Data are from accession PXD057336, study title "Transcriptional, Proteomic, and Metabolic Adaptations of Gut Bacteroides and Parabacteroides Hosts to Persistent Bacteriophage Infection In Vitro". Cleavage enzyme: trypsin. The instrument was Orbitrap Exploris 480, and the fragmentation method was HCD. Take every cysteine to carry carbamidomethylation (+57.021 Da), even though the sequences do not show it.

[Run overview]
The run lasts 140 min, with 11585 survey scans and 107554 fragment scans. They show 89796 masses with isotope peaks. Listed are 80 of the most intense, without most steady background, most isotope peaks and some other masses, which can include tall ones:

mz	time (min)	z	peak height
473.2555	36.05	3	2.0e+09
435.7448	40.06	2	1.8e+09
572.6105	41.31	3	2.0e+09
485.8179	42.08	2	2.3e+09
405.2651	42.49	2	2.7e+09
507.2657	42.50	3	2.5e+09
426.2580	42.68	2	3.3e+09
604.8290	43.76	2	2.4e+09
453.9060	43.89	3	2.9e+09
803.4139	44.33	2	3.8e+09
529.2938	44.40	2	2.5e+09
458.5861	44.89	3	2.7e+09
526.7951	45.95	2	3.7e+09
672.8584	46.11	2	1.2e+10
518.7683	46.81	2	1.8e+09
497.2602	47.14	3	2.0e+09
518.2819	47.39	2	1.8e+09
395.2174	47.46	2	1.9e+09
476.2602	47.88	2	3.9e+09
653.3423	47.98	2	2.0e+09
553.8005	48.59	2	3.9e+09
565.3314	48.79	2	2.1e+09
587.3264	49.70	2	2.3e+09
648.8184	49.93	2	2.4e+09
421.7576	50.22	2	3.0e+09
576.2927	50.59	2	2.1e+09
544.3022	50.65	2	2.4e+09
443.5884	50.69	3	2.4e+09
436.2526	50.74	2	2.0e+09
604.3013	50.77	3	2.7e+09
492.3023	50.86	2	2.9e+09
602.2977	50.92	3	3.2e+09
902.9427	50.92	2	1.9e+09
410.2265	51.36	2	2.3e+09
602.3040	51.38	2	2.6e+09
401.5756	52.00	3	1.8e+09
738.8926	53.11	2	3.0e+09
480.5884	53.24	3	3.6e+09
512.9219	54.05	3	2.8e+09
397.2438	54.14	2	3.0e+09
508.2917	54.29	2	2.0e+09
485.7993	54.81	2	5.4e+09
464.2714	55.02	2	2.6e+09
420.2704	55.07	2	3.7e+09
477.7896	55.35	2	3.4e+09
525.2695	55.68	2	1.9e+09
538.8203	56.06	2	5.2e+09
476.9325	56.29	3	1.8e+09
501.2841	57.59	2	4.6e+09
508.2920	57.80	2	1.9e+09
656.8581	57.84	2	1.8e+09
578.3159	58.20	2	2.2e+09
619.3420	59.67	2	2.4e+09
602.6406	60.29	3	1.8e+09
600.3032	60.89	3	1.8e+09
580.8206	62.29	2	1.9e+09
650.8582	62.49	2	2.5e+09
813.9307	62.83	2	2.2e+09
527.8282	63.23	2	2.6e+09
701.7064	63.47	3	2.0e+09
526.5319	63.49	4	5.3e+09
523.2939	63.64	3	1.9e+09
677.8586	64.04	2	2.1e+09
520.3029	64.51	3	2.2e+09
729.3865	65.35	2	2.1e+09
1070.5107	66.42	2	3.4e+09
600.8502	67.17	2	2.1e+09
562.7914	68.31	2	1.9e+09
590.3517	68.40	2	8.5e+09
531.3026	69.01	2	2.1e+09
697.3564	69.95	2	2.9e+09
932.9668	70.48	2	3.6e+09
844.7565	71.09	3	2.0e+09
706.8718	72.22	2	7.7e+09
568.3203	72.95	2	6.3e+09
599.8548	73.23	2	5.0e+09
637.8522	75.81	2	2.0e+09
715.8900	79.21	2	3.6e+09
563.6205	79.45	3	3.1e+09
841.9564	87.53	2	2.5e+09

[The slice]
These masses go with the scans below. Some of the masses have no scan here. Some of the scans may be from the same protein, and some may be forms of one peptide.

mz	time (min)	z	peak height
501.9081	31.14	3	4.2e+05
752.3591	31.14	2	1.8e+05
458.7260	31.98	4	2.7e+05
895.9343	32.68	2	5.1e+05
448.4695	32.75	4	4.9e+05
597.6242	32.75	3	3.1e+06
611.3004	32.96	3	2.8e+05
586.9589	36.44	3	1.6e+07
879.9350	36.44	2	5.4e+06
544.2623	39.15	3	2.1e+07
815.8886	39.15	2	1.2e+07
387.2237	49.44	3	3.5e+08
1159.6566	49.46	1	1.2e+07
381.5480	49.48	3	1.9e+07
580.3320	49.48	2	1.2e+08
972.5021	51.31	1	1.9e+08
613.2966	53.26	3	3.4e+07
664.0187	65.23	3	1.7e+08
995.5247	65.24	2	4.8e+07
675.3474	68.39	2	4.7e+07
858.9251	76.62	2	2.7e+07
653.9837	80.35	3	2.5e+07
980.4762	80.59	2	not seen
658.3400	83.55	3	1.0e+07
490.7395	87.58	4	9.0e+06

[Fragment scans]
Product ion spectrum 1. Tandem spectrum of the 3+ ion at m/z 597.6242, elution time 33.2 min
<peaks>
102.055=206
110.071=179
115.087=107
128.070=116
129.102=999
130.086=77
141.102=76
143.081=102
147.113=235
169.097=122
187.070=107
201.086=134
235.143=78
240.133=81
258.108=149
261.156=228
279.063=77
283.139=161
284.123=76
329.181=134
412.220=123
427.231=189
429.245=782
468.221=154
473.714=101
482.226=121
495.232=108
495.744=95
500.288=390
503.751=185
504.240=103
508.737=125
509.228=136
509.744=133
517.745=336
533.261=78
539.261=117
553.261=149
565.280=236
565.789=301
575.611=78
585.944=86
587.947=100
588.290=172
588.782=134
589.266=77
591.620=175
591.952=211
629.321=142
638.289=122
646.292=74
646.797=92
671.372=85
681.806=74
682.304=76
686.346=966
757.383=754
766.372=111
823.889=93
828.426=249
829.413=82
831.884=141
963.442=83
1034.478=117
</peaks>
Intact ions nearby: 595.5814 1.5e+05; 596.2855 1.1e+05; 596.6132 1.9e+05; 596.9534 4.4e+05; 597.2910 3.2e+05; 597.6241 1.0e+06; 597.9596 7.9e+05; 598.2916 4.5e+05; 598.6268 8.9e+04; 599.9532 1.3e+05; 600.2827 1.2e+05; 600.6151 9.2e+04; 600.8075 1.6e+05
Best candidate: KAEKVDM(diox)EAAGEAPANK
Probability correct: 0.85
Assigned peaks: 147.11 y1 +K | 261.16 y2 +N | 429.25 y4 +PA | 500.29 y5 +A | 629.32 y6 +E | 686.35 y7 +G | 757.38 y8 +A | 828.43 y9 +A | 831.88 y16(2+) | 329.18 b3 +KAE | 671.37 b6 +KVD | 963.44 b8 +M(diox)E | 482.23 b8(2+) | 1034.48 b9 +A | 517.75 b9(2+) | 553.26 b10(2+) +A | 646.29 b12(2+) +GE | 681.81 b13(2+) +A | 129.10 y1-H2O | 130.09 y1-NH3 | 412.22 y4-NH3 | 473.71 b8-NH3(2+) | 508.74 b9-H2O(2+) | 509.23 b9-NH3(2+) | 591.62 parent-H2O(3+) | 591.95 parent-NH3(3+) | 115.09 int AA-CO | 141.10 int AP-CO | 143.08 int AA | 169.10 int AP | 187.07 int GE | 201.09 int AE | 240.13 int APA | 258.11 int AGE | 279.06 int DM(diox) | 283.14 int PAN | 102.06 Imm-E | 646.80 b12(2+) M+1 | 682.30 b13(2+) M+1

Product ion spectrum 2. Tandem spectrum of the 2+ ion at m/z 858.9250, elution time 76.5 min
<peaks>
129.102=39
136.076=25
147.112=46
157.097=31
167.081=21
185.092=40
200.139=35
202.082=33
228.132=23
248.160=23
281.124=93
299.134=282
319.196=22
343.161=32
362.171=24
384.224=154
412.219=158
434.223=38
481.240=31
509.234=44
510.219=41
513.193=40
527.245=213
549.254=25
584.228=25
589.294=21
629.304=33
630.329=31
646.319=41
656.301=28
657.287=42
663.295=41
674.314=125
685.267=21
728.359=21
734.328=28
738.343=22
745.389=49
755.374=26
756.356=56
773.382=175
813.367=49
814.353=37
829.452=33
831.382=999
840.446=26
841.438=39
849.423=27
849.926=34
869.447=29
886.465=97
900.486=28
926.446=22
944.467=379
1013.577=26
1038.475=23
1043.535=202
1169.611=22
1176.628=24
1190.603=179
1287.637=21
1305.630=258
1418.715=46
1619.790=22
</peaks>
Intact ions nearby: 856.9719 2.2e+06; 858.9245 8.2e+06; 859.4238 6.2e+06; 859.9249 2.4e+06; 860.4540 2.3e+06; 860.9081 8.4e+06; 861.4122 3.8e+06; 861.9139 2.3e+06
Best candidate: PSNIDFVIPANDDATK
Probability correct: 0.99
Assigned peaks: 147.11 y1 +K | 248.16 y2 +T | 319.20 y3 +A | 434.22 y4 +D | 549.25 y5 +D | 663.30 y6 +N | 734.33 y7 +A | 831.38 y8 +P | 944.47 y9 +I | 1043.54 y10 +V | 1190.60 y11 +F | 1305.63 y12 +D | 1418.72 y13 +I | 1619.79 y15 +SN | 185.09 b2 +PS | 299.13 b3 +N | 412.22 b4 +I | 527.25 b5 +D | 674.31 b6 +F | 773.38 b7 +V | 886.47 b8 +I | 129.10 y1-H2O | 813.37 y8-H2O | 814.35 y8-NH3 | 167.08 b2-H2O | 281.12 b3-H2O | 509.23 b5-H2O | 510.22 b5-NH3 | 656.30 b6-H2O | 657.29 b6-NH3 | 755.37 b7-H2O | 756.36 b7-NH3 | 869.45 b8-NH3 | 157.10 a2 | 384.22 a4 | 646.32 a6 | 745.39 a7 | 849.93 parent-H2O(2+) | 200.14 int NI-CO | 202.08 int SN | 228.13 int NI | 343.16 int NID | 362.17 int DFV | 513.19 int PANDD | 584.23 int PANDDA

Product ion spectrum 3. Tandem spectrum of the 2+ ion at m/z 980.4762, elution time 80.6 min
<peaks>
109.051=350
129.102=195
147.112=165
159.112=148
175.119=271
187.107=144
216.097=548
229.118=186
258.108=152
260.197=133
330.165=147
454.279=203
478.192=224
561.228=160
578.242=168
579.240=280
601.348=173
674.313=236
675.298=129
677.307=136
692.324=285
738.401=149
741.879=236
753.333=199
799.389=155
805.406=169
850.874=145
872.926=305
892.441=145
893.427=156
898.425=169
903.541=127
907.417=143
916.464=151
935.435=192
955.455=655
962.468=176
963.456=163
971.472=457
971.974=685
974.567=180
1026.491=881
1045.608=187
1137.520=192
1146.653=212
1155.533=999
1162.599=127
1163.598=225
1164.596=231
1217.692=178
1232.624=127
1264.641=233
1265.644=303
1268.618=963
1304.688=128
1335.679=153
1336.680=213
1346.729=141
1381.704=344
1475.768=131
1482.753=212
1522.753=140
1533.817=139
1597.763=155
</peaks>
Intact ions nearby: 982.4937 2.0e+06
Best candidate: TNFDTLLEAGCHFGHLK
Probability correct: 0.99
Assigned peaks: 147.11 y1 +K | 260.20 y2 +L | 454.28 y4 +GH | 601.35 y5 +F | 738.40 y6 +H | 898.43 y7 +C | 955.46 y8 +G | 1026.49 y9 +A | 1155.53 y10 +E | 1268.62 y11 +L | 1381.70 y12 +L | 1482.75 y13 +T | 741.88 y13(2+) | 1597.76 y14 +D | 799.39 y14(2+) | 872.93 y15(2+) +F | 216.10 b2 +TN | 478.19 b4 +FD | 579.24 b5 +T | 692.32 b6 +L | 805.41 b7 +L | 850.87 b15(2+) | 907.42 b16(2+) +L | 129.10 y1-H2O | 1137.52 y10-H2O | 561.23 b5-H2O | 674.31 b6-H2O | 675.30 b6-NH3 | 971.47 parent-H2O(2+) | 258.11 int EAG | 330.17 int DTL | 971.97 parent-H2O(2+) M+1

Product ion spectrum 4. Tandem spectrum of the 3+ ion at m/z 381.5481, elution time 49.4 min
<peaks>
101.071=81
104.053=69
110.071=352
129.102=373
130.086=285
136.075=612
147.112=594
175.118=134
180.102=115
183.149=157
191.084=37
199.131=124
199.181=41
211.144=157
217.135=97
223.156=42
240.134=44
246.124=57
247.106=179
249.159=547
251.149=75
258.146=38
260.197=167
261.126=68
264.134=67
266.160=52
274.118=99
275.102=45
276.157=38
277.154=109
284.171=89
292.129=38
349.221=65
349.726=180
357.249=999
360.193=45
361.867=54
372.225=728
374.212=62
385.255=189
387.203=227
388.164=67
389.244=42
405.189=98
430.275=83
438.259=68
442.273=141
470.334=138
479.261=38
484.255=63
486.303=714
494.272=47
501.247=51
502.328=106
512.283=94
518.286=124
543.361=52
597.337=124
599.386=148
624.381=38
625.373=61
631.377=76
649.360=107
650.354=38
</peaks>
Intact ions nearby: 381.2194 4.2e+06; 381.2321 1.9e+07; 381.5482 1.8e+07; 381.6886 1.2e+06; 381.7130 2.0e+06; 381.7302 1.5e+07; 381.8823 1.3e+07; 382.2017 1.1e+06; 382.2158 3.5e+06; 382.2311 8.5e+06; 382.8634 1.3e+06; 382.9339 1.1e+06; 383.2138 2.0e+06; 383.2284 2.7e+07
Best candidate: N(-nh3)GIHIIDLHK
Probability correct: 0.70
Assigned peaks: 147.11 y1 +K | 284.17 y2 +H | 199.13 y3(2+) +L | 512.28 y4 +D | 625.37 y5 +I | 438.26 y7(2+) +HI | 405.19 b4 | 129.10 y1-H2O | 130.09 y1-NH3 | 266.16 y2-H2O | 494.27 y4-H2O | 388.16 b4-NH3 | 501.25 b5-NH3 | 240.13 a3 | 110.07 Imm-H

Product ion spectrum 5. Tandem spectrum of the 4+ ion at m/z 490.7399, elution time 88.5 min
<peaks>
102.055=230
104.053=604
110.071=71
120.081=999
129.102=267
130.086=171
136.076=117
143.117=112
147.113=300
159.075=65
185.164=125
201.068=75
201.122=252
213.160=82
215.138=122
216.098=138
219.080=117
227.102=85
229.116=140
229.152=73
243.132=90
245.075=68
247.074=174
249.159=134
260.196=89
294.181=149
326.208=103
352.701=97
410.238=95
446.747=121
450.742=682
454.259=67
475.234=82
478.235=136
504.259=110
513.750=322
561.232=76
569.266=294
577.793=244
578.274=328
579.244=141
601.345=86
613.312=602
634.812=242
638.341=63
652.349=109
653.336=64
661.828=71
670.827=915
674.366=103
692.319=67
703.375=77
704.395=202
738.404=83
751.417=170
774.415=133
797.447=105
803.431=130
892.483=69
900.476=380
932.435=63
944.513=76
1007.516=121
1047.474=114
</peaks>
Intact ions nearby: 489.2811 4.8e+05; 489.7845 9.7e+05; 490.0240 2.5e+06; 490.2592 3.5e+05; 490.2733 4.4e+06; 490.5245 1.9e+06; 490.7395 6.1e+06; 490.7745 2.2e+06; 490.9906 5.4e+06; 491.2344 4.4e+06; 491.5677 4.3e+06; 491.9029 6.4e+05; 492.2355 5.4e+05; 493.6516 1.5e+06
The same neutral mass as scan 3, at another charge, but 8 min later. Shared peaks include scan 3's b2, b5, b6, y1, y2, y5 and y6.
Best candidate: TNFDTLLEAGCHFGHLK
Probability correct: 0.99
Assigned peaks: 147.11 y1 +K | 260.20 y2 +L | 601.35 y5 +FGH | 201.12 y5(3+) | 738.40 y6 +H | 478.24 y8(2+) +GC | 513.75 y9(2+) +A | 578.27 y10(2+) +E | 634.81 y11(2+) +L | 216.10 b2 +TN | 579.24 b5 +FDT | 692.32 b6 +L | 129.10 y1-H2O | 130.09 y1-NH3 | 569.27 y10-H2O(2+) | 561.23 b5-H2O | 102.06 Imm-E | 110.07 Imm-H | 120.08 Imm-F
Further peaks fit a co-eluting peptide: FGGKLEAAIGIPEEELRK, 4+, precursor 490.02. Ions: 703.38 b7 | 774.42 b8 | 900.48 y7 | 944.51 b10

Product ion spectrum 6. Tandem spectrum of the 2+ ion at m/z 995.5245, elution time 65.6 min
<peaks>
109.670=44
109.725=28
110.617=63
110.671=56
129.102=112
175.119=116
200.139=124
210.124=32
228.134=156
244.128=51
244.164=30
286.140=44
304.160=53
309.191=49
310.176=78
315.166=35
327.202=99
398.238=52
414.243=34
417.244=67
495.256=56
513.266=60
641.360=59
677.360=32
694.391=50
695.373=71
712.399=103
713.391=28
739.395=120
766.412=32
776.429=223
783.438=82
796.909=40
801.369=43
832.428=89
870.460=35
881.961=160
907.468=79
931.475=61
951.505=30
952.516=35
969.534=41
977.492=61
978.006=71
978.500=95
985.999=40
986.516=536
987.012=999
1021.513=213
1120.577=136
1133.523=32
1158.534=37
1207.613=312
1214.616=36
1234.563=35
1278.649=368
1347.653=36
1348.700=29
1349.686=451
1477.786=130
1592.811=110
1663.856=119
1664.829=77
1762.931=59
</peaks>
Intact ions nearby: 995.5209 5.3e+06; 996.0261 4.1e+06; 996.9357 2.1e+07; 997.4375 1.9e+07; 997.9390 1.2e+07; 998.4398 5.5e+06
Best candidate: QVVADKAASVNMPYVIER
Probability correct: 0.99
Assigned peaks: 175.12 y1 +R | 304.16 y2 +E | 417.24 y3 +I | 776.43 y6 +PYV | 907.47 y7 +M | 1021.51 y8 +N | 1120.58 y9 +V | 1207.61 y10 +S | 1278.65 y11 +A | 1349.69 y12 +A | 1477.79 y13 +K | 739.40 y13(2+) | 1592.81 y14 +D | 796.91 y14(2+) | 1663.86 y15 +A | 832.43 y15(2+) | 881.96 y16(2+) +V | 228.13 b2 +QV | 327.20 b3 +V | 398.24 b4 +A | 513.27 b5 +D | 641.36 b6 +K | 712.40 b7 +A | 783.44 b8 +A | 870.46 b9 +S | 969.53 b10 +V | 1214.62 b12 +NM | 210.12 b2-H2O | 309.19 b3-H2O | 310.18 b3-NH3 | 495.26 b5-H2O | 694.39 b7-H2O | 695.37 b7-NH3 | 766.41 b8-NH3 | 952.52 b10-NH3 | 200.14 a2 | 986.52 parent-H2O(2+) | 987.01 parent-NH3(2+) | 244.13 int DK | 286.14 int VAD | 315.17 int ADK

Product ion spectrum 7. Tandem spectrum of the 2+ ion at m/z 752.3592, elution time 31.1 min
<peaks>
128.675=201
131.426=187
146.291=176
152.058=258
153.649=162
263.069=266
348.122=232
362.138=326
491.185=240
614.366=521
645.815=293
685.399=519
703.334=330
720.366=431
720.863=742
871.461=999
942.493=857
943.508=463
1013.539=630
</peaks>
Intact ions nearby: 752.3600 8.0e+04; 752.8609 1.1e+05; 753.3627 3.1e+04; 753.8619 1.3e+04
Best candidate: VDM(ox)EAAGEAPANKGK
Probability correct: 0.90
Assigned peaks: 614.37 y6 | 685.40 y7 +A | 871.46 y9 +GE | 942.49 y10 +A | 1013.54 y11 +A | 362.14 b3 +VDM(ox) | 491.19 b4 +E | 263.07 int DM(ox) | 348.12 int M(ox)EA

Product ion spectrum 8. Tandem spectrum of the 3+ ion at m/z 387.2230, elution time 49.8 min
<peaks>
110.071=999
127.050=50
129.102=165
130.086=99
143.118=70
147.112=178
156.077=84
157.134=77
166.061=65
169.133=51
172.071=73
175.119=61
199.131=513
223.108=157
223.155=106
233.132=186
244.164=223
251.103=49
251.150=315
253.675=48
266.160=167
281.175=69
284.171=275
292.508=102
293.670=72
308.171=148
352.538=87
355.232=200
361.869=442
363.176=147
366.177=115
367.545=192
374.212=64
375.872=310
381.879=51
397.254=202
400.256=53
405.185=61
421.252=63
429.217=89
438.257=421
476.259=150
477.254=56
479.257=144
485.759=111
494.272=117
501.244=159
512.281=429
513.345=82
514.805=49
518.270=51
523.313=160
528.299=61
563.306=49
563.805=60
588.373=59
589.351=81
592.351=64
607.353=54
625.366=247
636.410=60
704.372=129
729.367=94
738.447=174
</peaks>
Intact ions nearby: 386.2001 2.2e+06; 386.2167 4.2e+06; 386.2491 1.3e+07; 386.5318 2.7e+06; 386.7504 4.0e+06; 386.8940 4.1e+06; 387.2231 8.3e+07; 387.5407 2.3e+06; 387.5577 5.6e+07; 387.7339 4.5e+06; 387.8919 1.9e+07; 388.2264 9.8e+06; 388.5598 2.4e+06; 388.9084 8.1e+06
Best candidate: NGIHIIDLHK
Probability correct: 0.99
Assigned peaks: 147.11 y1 +K | 284.17 y2 +H | 397.25 y3 +L | 199.13 y3(2+) | 512.28 y4 +D | 625.37 y5 +I | 738.45 y6 +I | 438.26 y7(2+) +H | 292.51 y7(3+) | 523.31 y9(2+) +GI | 172.07 b2 +NG | 129.10 y1-H2O | 130.09 y1-NH3 | 266.16 y2-H2O | 494.27 y4-H2O | 607.35 y5-H2O | 405.19 b4-NH3 | 518.27 b5-NH3 | 223.16 int IH-CO | 251.15 int IH | 308.17 int GIH | 366.18 int DLH | 421.25 int GIHI | 479.26 int HIID | 110.07 Imm-H

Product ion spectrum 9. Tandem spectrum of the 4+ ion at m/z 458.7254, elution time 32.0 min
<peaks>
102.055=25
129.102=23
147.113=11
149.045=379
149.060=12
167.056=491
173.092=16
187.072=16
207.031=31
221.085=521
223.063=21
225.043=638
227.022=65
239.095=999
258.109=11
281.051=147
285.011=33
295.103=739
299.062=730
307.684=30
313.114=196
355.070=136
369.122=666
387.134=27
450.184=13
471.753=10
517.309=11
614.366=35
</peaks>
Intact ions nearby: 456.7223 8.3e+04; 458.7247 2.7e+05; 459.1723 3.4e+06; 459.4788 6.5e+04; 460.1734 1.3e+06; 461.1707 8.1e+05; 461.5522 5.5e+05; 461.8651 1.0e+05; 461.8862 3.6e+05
Best candidate: AEKVDM(ox)EAAGEAPANKGK
Probability correct: 0.60
Assigned peaks: 147.11 y1 +K | 517.31 y5 | 614.37 y6 +P | 307.68 y6(2+) | 471.75 y10(2+) | 129.10 y1-H2O | 173.09 a2 | 102.06 Imm-E

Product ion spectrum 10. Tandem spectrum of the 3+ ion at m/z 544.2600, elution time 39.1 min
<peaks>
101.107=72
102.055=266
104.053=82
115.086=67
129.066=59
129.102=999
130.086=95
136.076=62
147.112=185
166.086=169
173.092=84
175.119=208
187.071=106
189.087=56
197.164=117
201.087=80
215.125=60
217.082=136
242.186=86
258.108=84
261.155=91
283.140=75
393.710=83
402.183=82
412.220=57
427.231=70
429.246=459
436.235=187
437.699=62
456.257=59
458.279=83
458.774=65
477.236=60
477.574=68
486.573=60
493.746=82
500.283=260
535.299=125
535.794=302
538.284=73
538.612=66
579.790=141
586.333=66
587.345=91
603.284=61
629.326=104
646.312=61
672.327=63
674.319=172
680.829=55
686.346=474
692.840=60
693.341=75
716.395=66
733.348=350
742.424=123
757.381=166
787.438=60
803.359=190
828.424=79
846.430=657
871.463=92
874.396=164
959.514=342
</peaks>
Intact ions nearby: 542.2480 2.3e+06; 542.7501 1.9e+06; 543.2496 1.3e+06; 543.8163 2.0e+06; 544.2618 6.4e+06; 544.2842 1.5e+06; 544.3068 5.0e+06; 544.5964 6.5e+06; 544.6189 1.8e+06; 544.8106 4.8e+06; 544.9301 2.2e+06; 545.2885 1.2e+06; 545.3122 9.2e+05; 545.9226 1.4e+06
Compared with scan 1, the neutral mass is about 160.09 Da lighter. Recurring here: scan 1's y1, y2, y4, y5, y6, y7, y8 and y9. Moved by the same mass, divided by the ion's charge: that scan's b8 to 803.36 (b7 here), b8(2+) to 402.18 (b7(2+) here), b9 to 874.40 (b8 here), b9(2+) to 437.70 (b8(2+) here).
Best candidate: AEKVDMEAAGEAPANK
Probability correct: 0.99
Assigned peaks: 147.11 y1 +K | 261.16 y2 +N | 429.25 y4 +PA | 215.13 y4(2+) | 500.28 y5 +A | 629.33 y6 +E | 686.35 y7 +G | 757.38 y8 +A | 828.42 y9 +A | 201.09 b2 +AE | 674.32 b6 | 803.36 b7 +E | 402.18 b7(2+) | 874.40 b8 +A | 437.70 b8(2+) | 129.10 y1-H2O | 130.09 y1-NH3 | 412.22 y4-NH3 | 173.09 a2 | 258.11 int AGE | 283.14 int PAN | 101.11 Imm-K | 102.06 Imm-E | 104.05 Imm-M
Further peaks fit a co-eluting peptide: KLLSQEVDR, 2+, precursor 544.31. Ions: 175.12 y1 | 242.19 b2 | 646.31 y5 | 733.35 y6 | 846.43 y7 | 959.51 y8

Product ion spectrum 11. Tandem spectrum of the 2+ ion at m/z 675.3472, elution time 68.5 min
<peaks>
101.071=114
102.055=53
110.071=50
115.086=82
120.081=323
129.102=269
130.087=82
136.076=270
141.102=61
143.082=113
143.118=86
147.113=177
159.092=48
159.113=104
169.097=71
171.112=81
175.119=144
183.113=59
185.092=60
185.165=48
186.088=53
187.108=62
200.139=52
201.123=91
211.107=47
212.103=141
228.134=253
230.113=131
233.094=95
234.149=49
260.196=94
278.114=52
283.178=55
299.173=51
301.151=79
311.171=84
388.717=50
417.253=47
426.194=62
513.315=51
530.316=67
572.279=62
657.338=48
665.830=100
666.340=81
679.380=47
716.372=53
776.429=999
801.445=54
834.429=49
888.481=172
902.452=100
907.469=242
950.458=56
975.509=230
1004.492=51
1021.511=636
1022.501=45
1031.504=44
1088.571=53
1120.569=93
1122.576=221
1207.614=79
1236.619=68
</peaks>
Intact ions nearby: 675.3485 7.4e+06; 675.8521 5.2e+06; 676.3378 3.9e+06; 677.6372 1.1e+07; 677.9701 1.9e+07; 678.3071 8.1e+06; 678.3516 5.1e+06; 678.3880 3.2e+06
Compared with scan 6, the neutral mass is about 640.35 Da lighter. Shared peaks include scan 6's y1, y6, y7, y8 and y10. Moved by the same mass: that scan's b8 to 143.08 (b2 here).
Best candidate: AASVNMPYVIER
Probability correct: 0.99
Assigned peaks: 175.12 y1 +R | 679.38 y5 | 776.43 y6 +P | 388.72 y6(2+) | 907.47 y7 +M | 1021.51 y8 +N | 1207.61 y10 +SV | 143.08 b2 +AA | 230.11 b3 +S | 1004.49 y8-NH3 | 212.10 b3-H2O | 311.17 b4-H2O | 426.19 b5-NH3 | 115.09 a2 | 666.34 parent-H2O(2+) | 159.11 int SV-CO | 169.10 int SV-H2O | 187.11 int SV | 301.15 int SVN | 102.06 Imm-E | 136.08 Imm-Y

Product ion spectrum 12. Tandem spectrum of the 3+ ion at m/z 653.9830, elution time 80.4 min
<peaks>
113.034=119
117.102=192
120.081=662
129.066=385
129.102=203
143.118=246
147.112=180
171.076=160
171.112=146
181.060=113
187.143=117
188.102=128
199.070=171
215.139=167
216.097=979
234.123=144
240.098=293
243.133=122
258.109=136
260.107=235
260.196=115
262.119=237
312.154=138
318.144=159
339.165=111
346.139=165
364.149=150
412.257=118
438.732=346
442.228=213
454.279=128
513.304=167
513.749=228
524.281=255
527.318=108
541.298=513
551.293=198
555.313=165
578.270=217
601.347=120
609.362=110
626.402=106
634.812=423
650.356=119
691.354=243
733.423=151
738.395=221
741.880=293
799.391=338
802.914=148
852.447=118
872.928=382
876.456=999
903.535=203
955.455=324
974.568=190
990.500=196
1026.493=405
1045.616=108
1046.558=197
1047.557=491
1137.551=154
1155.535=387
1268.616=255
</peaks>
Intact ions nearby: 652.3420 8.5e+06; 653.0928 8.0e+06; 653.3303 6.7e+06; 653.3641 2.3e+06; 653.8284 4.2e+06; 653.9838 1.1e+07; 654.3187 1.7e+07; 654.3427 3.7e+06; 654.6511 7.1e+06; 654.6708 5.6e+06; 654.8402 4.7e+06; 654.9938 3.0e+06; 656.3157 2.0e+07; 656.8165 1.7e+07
Same neutral mass as scan 5, at another charge, but 8 min earlier. The peaks in common include that scan's b2, y1, y2, y5, y9(2+), y10(2+) and y11(2+).
Best candidate: TNFDTLLEAGCHFGHLK
Probability correct: 0.99
Assigned peaks: 147.11 y1 +K | 260.20 y2 +L | 454.28 y4 +GH | 601.35 y5 +F | 955.46 y8 +GCH | 1026.49 y9 +A | 513.75 y9(2+) | 1155.54 y10 +E | 578.27 y10(2+) | 1268.62 y11 +L | 634.81 y11(2+) | 691.35 y12(2+) +L | 741.88 y13(2+) +T | 799.39 y14(2+) +D | 872.93 y15(2+) +F | 216.10 b2 +TN | 129.10 y1-H2O | 199.07 b2-NH3 | 346.14 b3-NH3 | 188.10 a2 | 129.07 int AG | 187.14 int TL-CO | 215.14 int TL | 234.12 int NF-CO | 240.10 int EAG-H2O | 243.13 int LE | 258.11 int EAG | 262.12 int NF | 364.15 int FDT | 120.08 Imm-F
Further peaks fit a co-eluting peptide: GIFNPEVAASFR, 2+, precursor 654.34. Ions: 171.11 b2 | 551.29 y5 | 650.36 y6 | 876.46 y8 | 990.50 y9

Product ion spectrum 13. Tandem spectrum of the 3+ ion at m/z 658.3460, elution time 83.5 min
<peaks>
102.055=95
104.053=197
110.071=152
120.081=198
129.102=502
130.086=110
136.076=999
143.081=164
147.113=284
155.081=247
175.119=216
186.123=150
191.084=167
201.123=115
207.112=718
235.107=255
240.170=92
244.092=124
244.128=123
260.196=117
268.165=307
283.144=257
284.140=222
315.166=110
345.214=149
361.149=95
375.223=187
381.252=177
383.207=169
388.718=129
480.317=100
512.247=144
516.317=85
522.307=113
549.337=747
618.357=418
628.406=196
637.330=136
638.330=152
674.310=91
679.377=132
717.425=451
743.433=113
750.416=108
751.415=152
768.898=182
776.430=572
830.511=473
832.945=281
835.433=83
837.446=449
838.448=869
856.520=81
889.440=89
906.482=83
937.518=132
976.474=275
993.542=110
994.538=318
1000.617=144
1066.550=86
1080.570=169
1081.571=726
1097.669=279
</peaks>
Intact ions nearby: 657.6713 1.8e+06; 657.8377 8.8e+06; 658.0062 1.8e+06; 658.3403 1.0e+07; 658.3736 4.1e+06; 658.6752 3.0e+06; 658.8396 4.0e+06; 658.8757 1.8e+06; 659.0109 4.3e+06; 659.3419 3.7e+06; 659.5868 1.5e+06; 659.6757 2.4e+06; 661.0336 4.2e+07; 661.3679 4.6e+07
Best candidate: QVVADKAASVN(-nh3)MPYVIER
Probability correct: 0.20
Other possibilities: Q(-nh3)VVADKAASVNMPYVIER - 0.15
Assigned peaks (top candidate): 175.12 y1 +R | 516.32 y4 +VIE | 679.38 y5 +Y | 776.43 y6 +P | 388.72 y6(2+) | 1066.55 b11 | 835.43 b16(2+) | 102.06 Imm-E | 104.05 Imm-M | 136.08 Imm-Y

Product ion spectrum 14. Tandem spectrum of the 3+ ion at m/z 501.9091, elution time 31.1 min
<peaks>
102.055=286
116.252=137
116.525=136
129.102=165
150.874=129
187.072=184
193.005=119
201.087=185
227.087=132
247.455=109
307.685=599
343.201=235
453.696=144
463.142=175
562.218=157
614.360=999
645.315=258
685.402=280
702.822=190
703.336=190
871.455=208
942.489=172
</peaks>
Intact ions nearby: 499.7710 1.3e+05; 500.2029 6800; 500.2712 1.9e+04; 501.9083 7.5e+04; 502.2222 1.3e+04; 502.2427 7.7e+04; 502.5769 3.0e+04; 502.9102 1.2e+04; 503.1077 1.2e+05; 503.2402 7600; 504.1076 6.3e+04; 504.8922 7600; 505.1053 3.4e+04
The same neutral mass as scan 7, at another charge and at about the same time. Recurring here: that scan's y6, y7, y9 and y10.
Best candidate: VDM(ox)EAAGEAPANKGK
Probability correct: 0.90
Assigned peaks: 614.36 y6 | 307.69 y6(2+) | 685.40 y7 +A | 343.20 y7(2+) | 871.46 y9 +GE | 942.49 y10 +A | 645.32 y13(2+) +M(ox)EA | 702.82 y14(2+) +D | 562.22 b5 | 129.10 y1-H2O | 187.07 int GE | 201.09 int EA | 102.06 Imm-E

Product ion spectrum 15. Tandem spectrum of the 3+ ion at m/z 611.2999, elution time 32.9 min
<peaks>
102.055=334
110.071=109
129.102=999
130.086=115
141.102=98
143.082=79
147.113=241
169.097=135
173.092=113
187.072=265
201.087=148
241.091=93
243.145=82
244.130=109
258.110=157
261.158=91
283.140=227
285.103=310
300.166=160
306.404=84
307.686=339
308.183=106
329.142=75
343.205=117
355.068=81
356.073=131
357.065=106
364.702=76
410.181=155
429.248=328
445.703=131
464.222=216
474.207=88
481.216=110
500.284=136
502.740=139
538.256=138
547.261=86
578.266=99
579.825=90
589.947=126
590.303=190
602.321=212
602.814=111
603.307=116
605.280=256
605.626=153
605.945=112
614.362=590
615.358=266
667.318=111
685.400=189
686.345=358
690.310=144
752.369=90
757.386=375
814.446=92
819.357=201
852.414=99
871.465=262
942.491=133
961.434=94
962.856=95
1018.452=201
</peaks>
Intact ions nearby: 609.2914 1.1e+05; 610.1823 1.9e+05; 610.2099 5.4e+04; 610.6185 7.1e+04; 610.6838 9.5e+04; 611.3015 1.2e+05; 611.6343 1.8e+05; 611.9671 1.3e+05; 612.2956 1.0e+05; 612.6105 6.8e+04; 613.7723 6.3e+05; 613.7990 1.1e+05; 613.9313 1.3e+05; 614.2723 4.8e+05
Against scan 14, the neutral mass is about 328.17 Da heavier. Recurring here: scan 14's y6, y6(2+), y7, y7(2+), y9 and y10.
Best candidate: AEKVDM(ox)EAAGEAPANKGK
Probability correct: 0.99
Assigned peaks: 147.11 y1 +K | 614.36 y6 | 307.69 y6(2+) | 685.40 y7 +A | 343.21 y7(2+) | 814.45 y8 +E | 871.47 y9 +G | 942.49 y10 +A | 752.37 y15(2+) | 201.09 b2 +AE | 690.31 b6 | 819.36 b7 +E | 410.18 b7(2+) | 445.70 b8(2+) +A | 961.43 b9 +A | 481.22 b9(2+) | 1018.45 b10 +G | 129.10 y1-H2O | 130.09 y1-NH3 | 429.25 y4-NH3 | 500.28 y5-NH3 | 173.09 a2 | 605.63 parent-NH3(3+) | 258.11 int AGE | 283.14 int PAN | 300.17 int NKG | 102.06 Imm-E

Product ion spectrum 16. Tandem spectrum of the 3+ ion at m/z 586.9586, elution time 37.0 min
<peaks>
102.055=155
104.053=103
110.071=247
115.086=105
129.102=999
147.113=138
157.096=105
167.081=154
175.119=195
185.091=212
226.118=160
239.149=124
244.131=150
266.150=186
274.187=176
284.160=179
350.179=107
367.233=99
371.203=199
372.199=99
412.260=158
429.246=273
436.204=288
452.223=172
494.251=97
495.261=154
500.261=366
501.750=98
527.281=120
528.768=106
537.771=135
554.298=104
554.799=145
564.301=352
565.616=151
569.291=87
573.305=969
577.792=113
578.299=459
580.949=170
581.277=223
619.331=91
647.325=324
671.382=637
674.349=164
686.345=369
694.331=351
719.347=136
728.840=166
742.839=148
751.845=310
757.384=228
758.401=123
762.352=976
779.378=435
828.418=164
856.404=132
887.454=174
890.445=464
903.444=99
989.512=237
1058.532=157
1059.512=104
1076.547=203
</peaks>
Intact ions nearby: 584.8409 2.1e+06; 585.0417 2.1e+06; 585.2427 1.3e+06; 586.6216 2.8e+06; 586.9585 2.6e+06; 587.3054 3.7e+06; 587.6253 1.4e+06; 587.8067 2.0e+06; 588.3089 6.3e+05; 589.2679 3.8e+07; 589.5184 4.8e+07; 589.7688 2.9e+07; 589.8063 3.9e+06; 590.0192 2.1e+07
Against scan 1, this peptide measures about 32.00 Da lighter. The peaks in common include scan 1's y1, y4, y7, y8 and y9. Moved by the same mass, divided by the ion's charge: scan 1's b9(2+) to 501.75.
Best candidate: KAEKVDMEAAGEAPANK
Probability correct: 0.90
Assigned peaks: 147.11 y1 +K | 429.25 y4 +PAN | 686.35 y7 +GEA | 757.38 y8 +A | 828.42 y9 +A | 501.75 b9(2+) | 129.10 y1-H2O | 244.13 y2-NH3 | 580.95 parent-H2O(3+) | 102.06 Imm-E | 104.05 Imm-M

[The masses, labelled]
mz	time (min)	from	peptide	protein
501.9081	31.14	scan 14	VDM(ox)EAAGEAPANKGK	a variant or close relative of rpsB
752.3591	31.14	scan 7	VDM(ox)EAAGEAPANKGK	a variant or close relative of rpsB
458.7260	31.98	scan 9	AEKVDM(ox)EAAGEAPANKGK (uncertain)	a variant or close relative of rpsB, if the peptide is right
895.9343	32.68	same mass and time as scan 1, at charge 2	KAEKVDM(diox)EAAGEAPANK	a variant or close relative of rpsB
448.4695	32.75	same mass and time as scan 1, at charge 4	KAEKVDM(diox)EAAGEAPANK	a variant or close relative of rpsB
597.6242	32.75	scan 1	KAEKVDM(diox)EAAGEAPANK	a variant or close relative of rpsB
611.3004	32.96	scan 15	AEKVDM(ox)EAAGEAPANKGK	a variant or close relative of rpsB
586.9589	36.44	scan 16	KAEKVDMEAAGEAPANK	a variant or close relative of rpsB
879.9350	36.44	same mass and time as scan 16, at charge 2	KAEKVDMEAAGEAPANK	a variant or close relative of rpsB
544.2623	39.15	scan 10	AEKVDMEAAGEAPANK	a variant or close relative of rpsB
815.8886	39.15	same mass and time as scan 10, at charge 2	AEKVDMEAAGEAPANK	a variant or close relative of rpsB
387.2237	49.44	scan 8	NGIHIIDLHK	rpsB
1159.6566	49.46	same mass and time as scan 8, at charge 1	NGIHIIDLHK	rpsB
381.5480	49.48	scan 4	N(-nh3)GIHIIDLHK (uncertain)	rpsB, if the peptide is right
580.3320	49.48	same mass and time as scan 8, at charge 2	NGIHIIDLHK	rpsB
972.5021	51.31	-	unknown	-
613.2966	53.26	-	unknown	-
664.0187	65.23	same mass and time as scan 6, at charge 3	QVVADKAASVNMPYVIER	a variant or close relative of rpsB
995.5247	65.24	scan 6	QVVADKAASVNMPYVIER	a variant or close relative of rpsB
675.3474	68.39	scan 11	AASVNMPYVIER	a variant or close relative of rpsB
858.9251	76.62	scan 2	PSNIDFVIPANDDATK	a variant or close relative of rpsB
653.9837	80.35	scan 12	TNFDTLLEAGCHFGHLK	rpsB
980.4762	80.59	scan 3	TNFDTLLEAGCHFGHLK	rpsB
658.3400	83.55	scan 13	QVVADKAASVN(-nh3)MPYVIER (only a guess)	a variant or close relative of rpsB, if the peptide is right
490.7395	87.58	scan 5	TNFDTLLEAGCHFGHLK	rpsB

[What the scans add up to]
- Scans 1, 2, 3, 5, 6, 7, 8, 10, 11, 12, 14, 15 and 16: 9 peptides of Small ribosomal subunit protein uS2 (rpsB, Q8A0Z4, Bacteroides thetaiotaomicron) or of its close relatives. Scans 4, 9 and 13 may belong here too.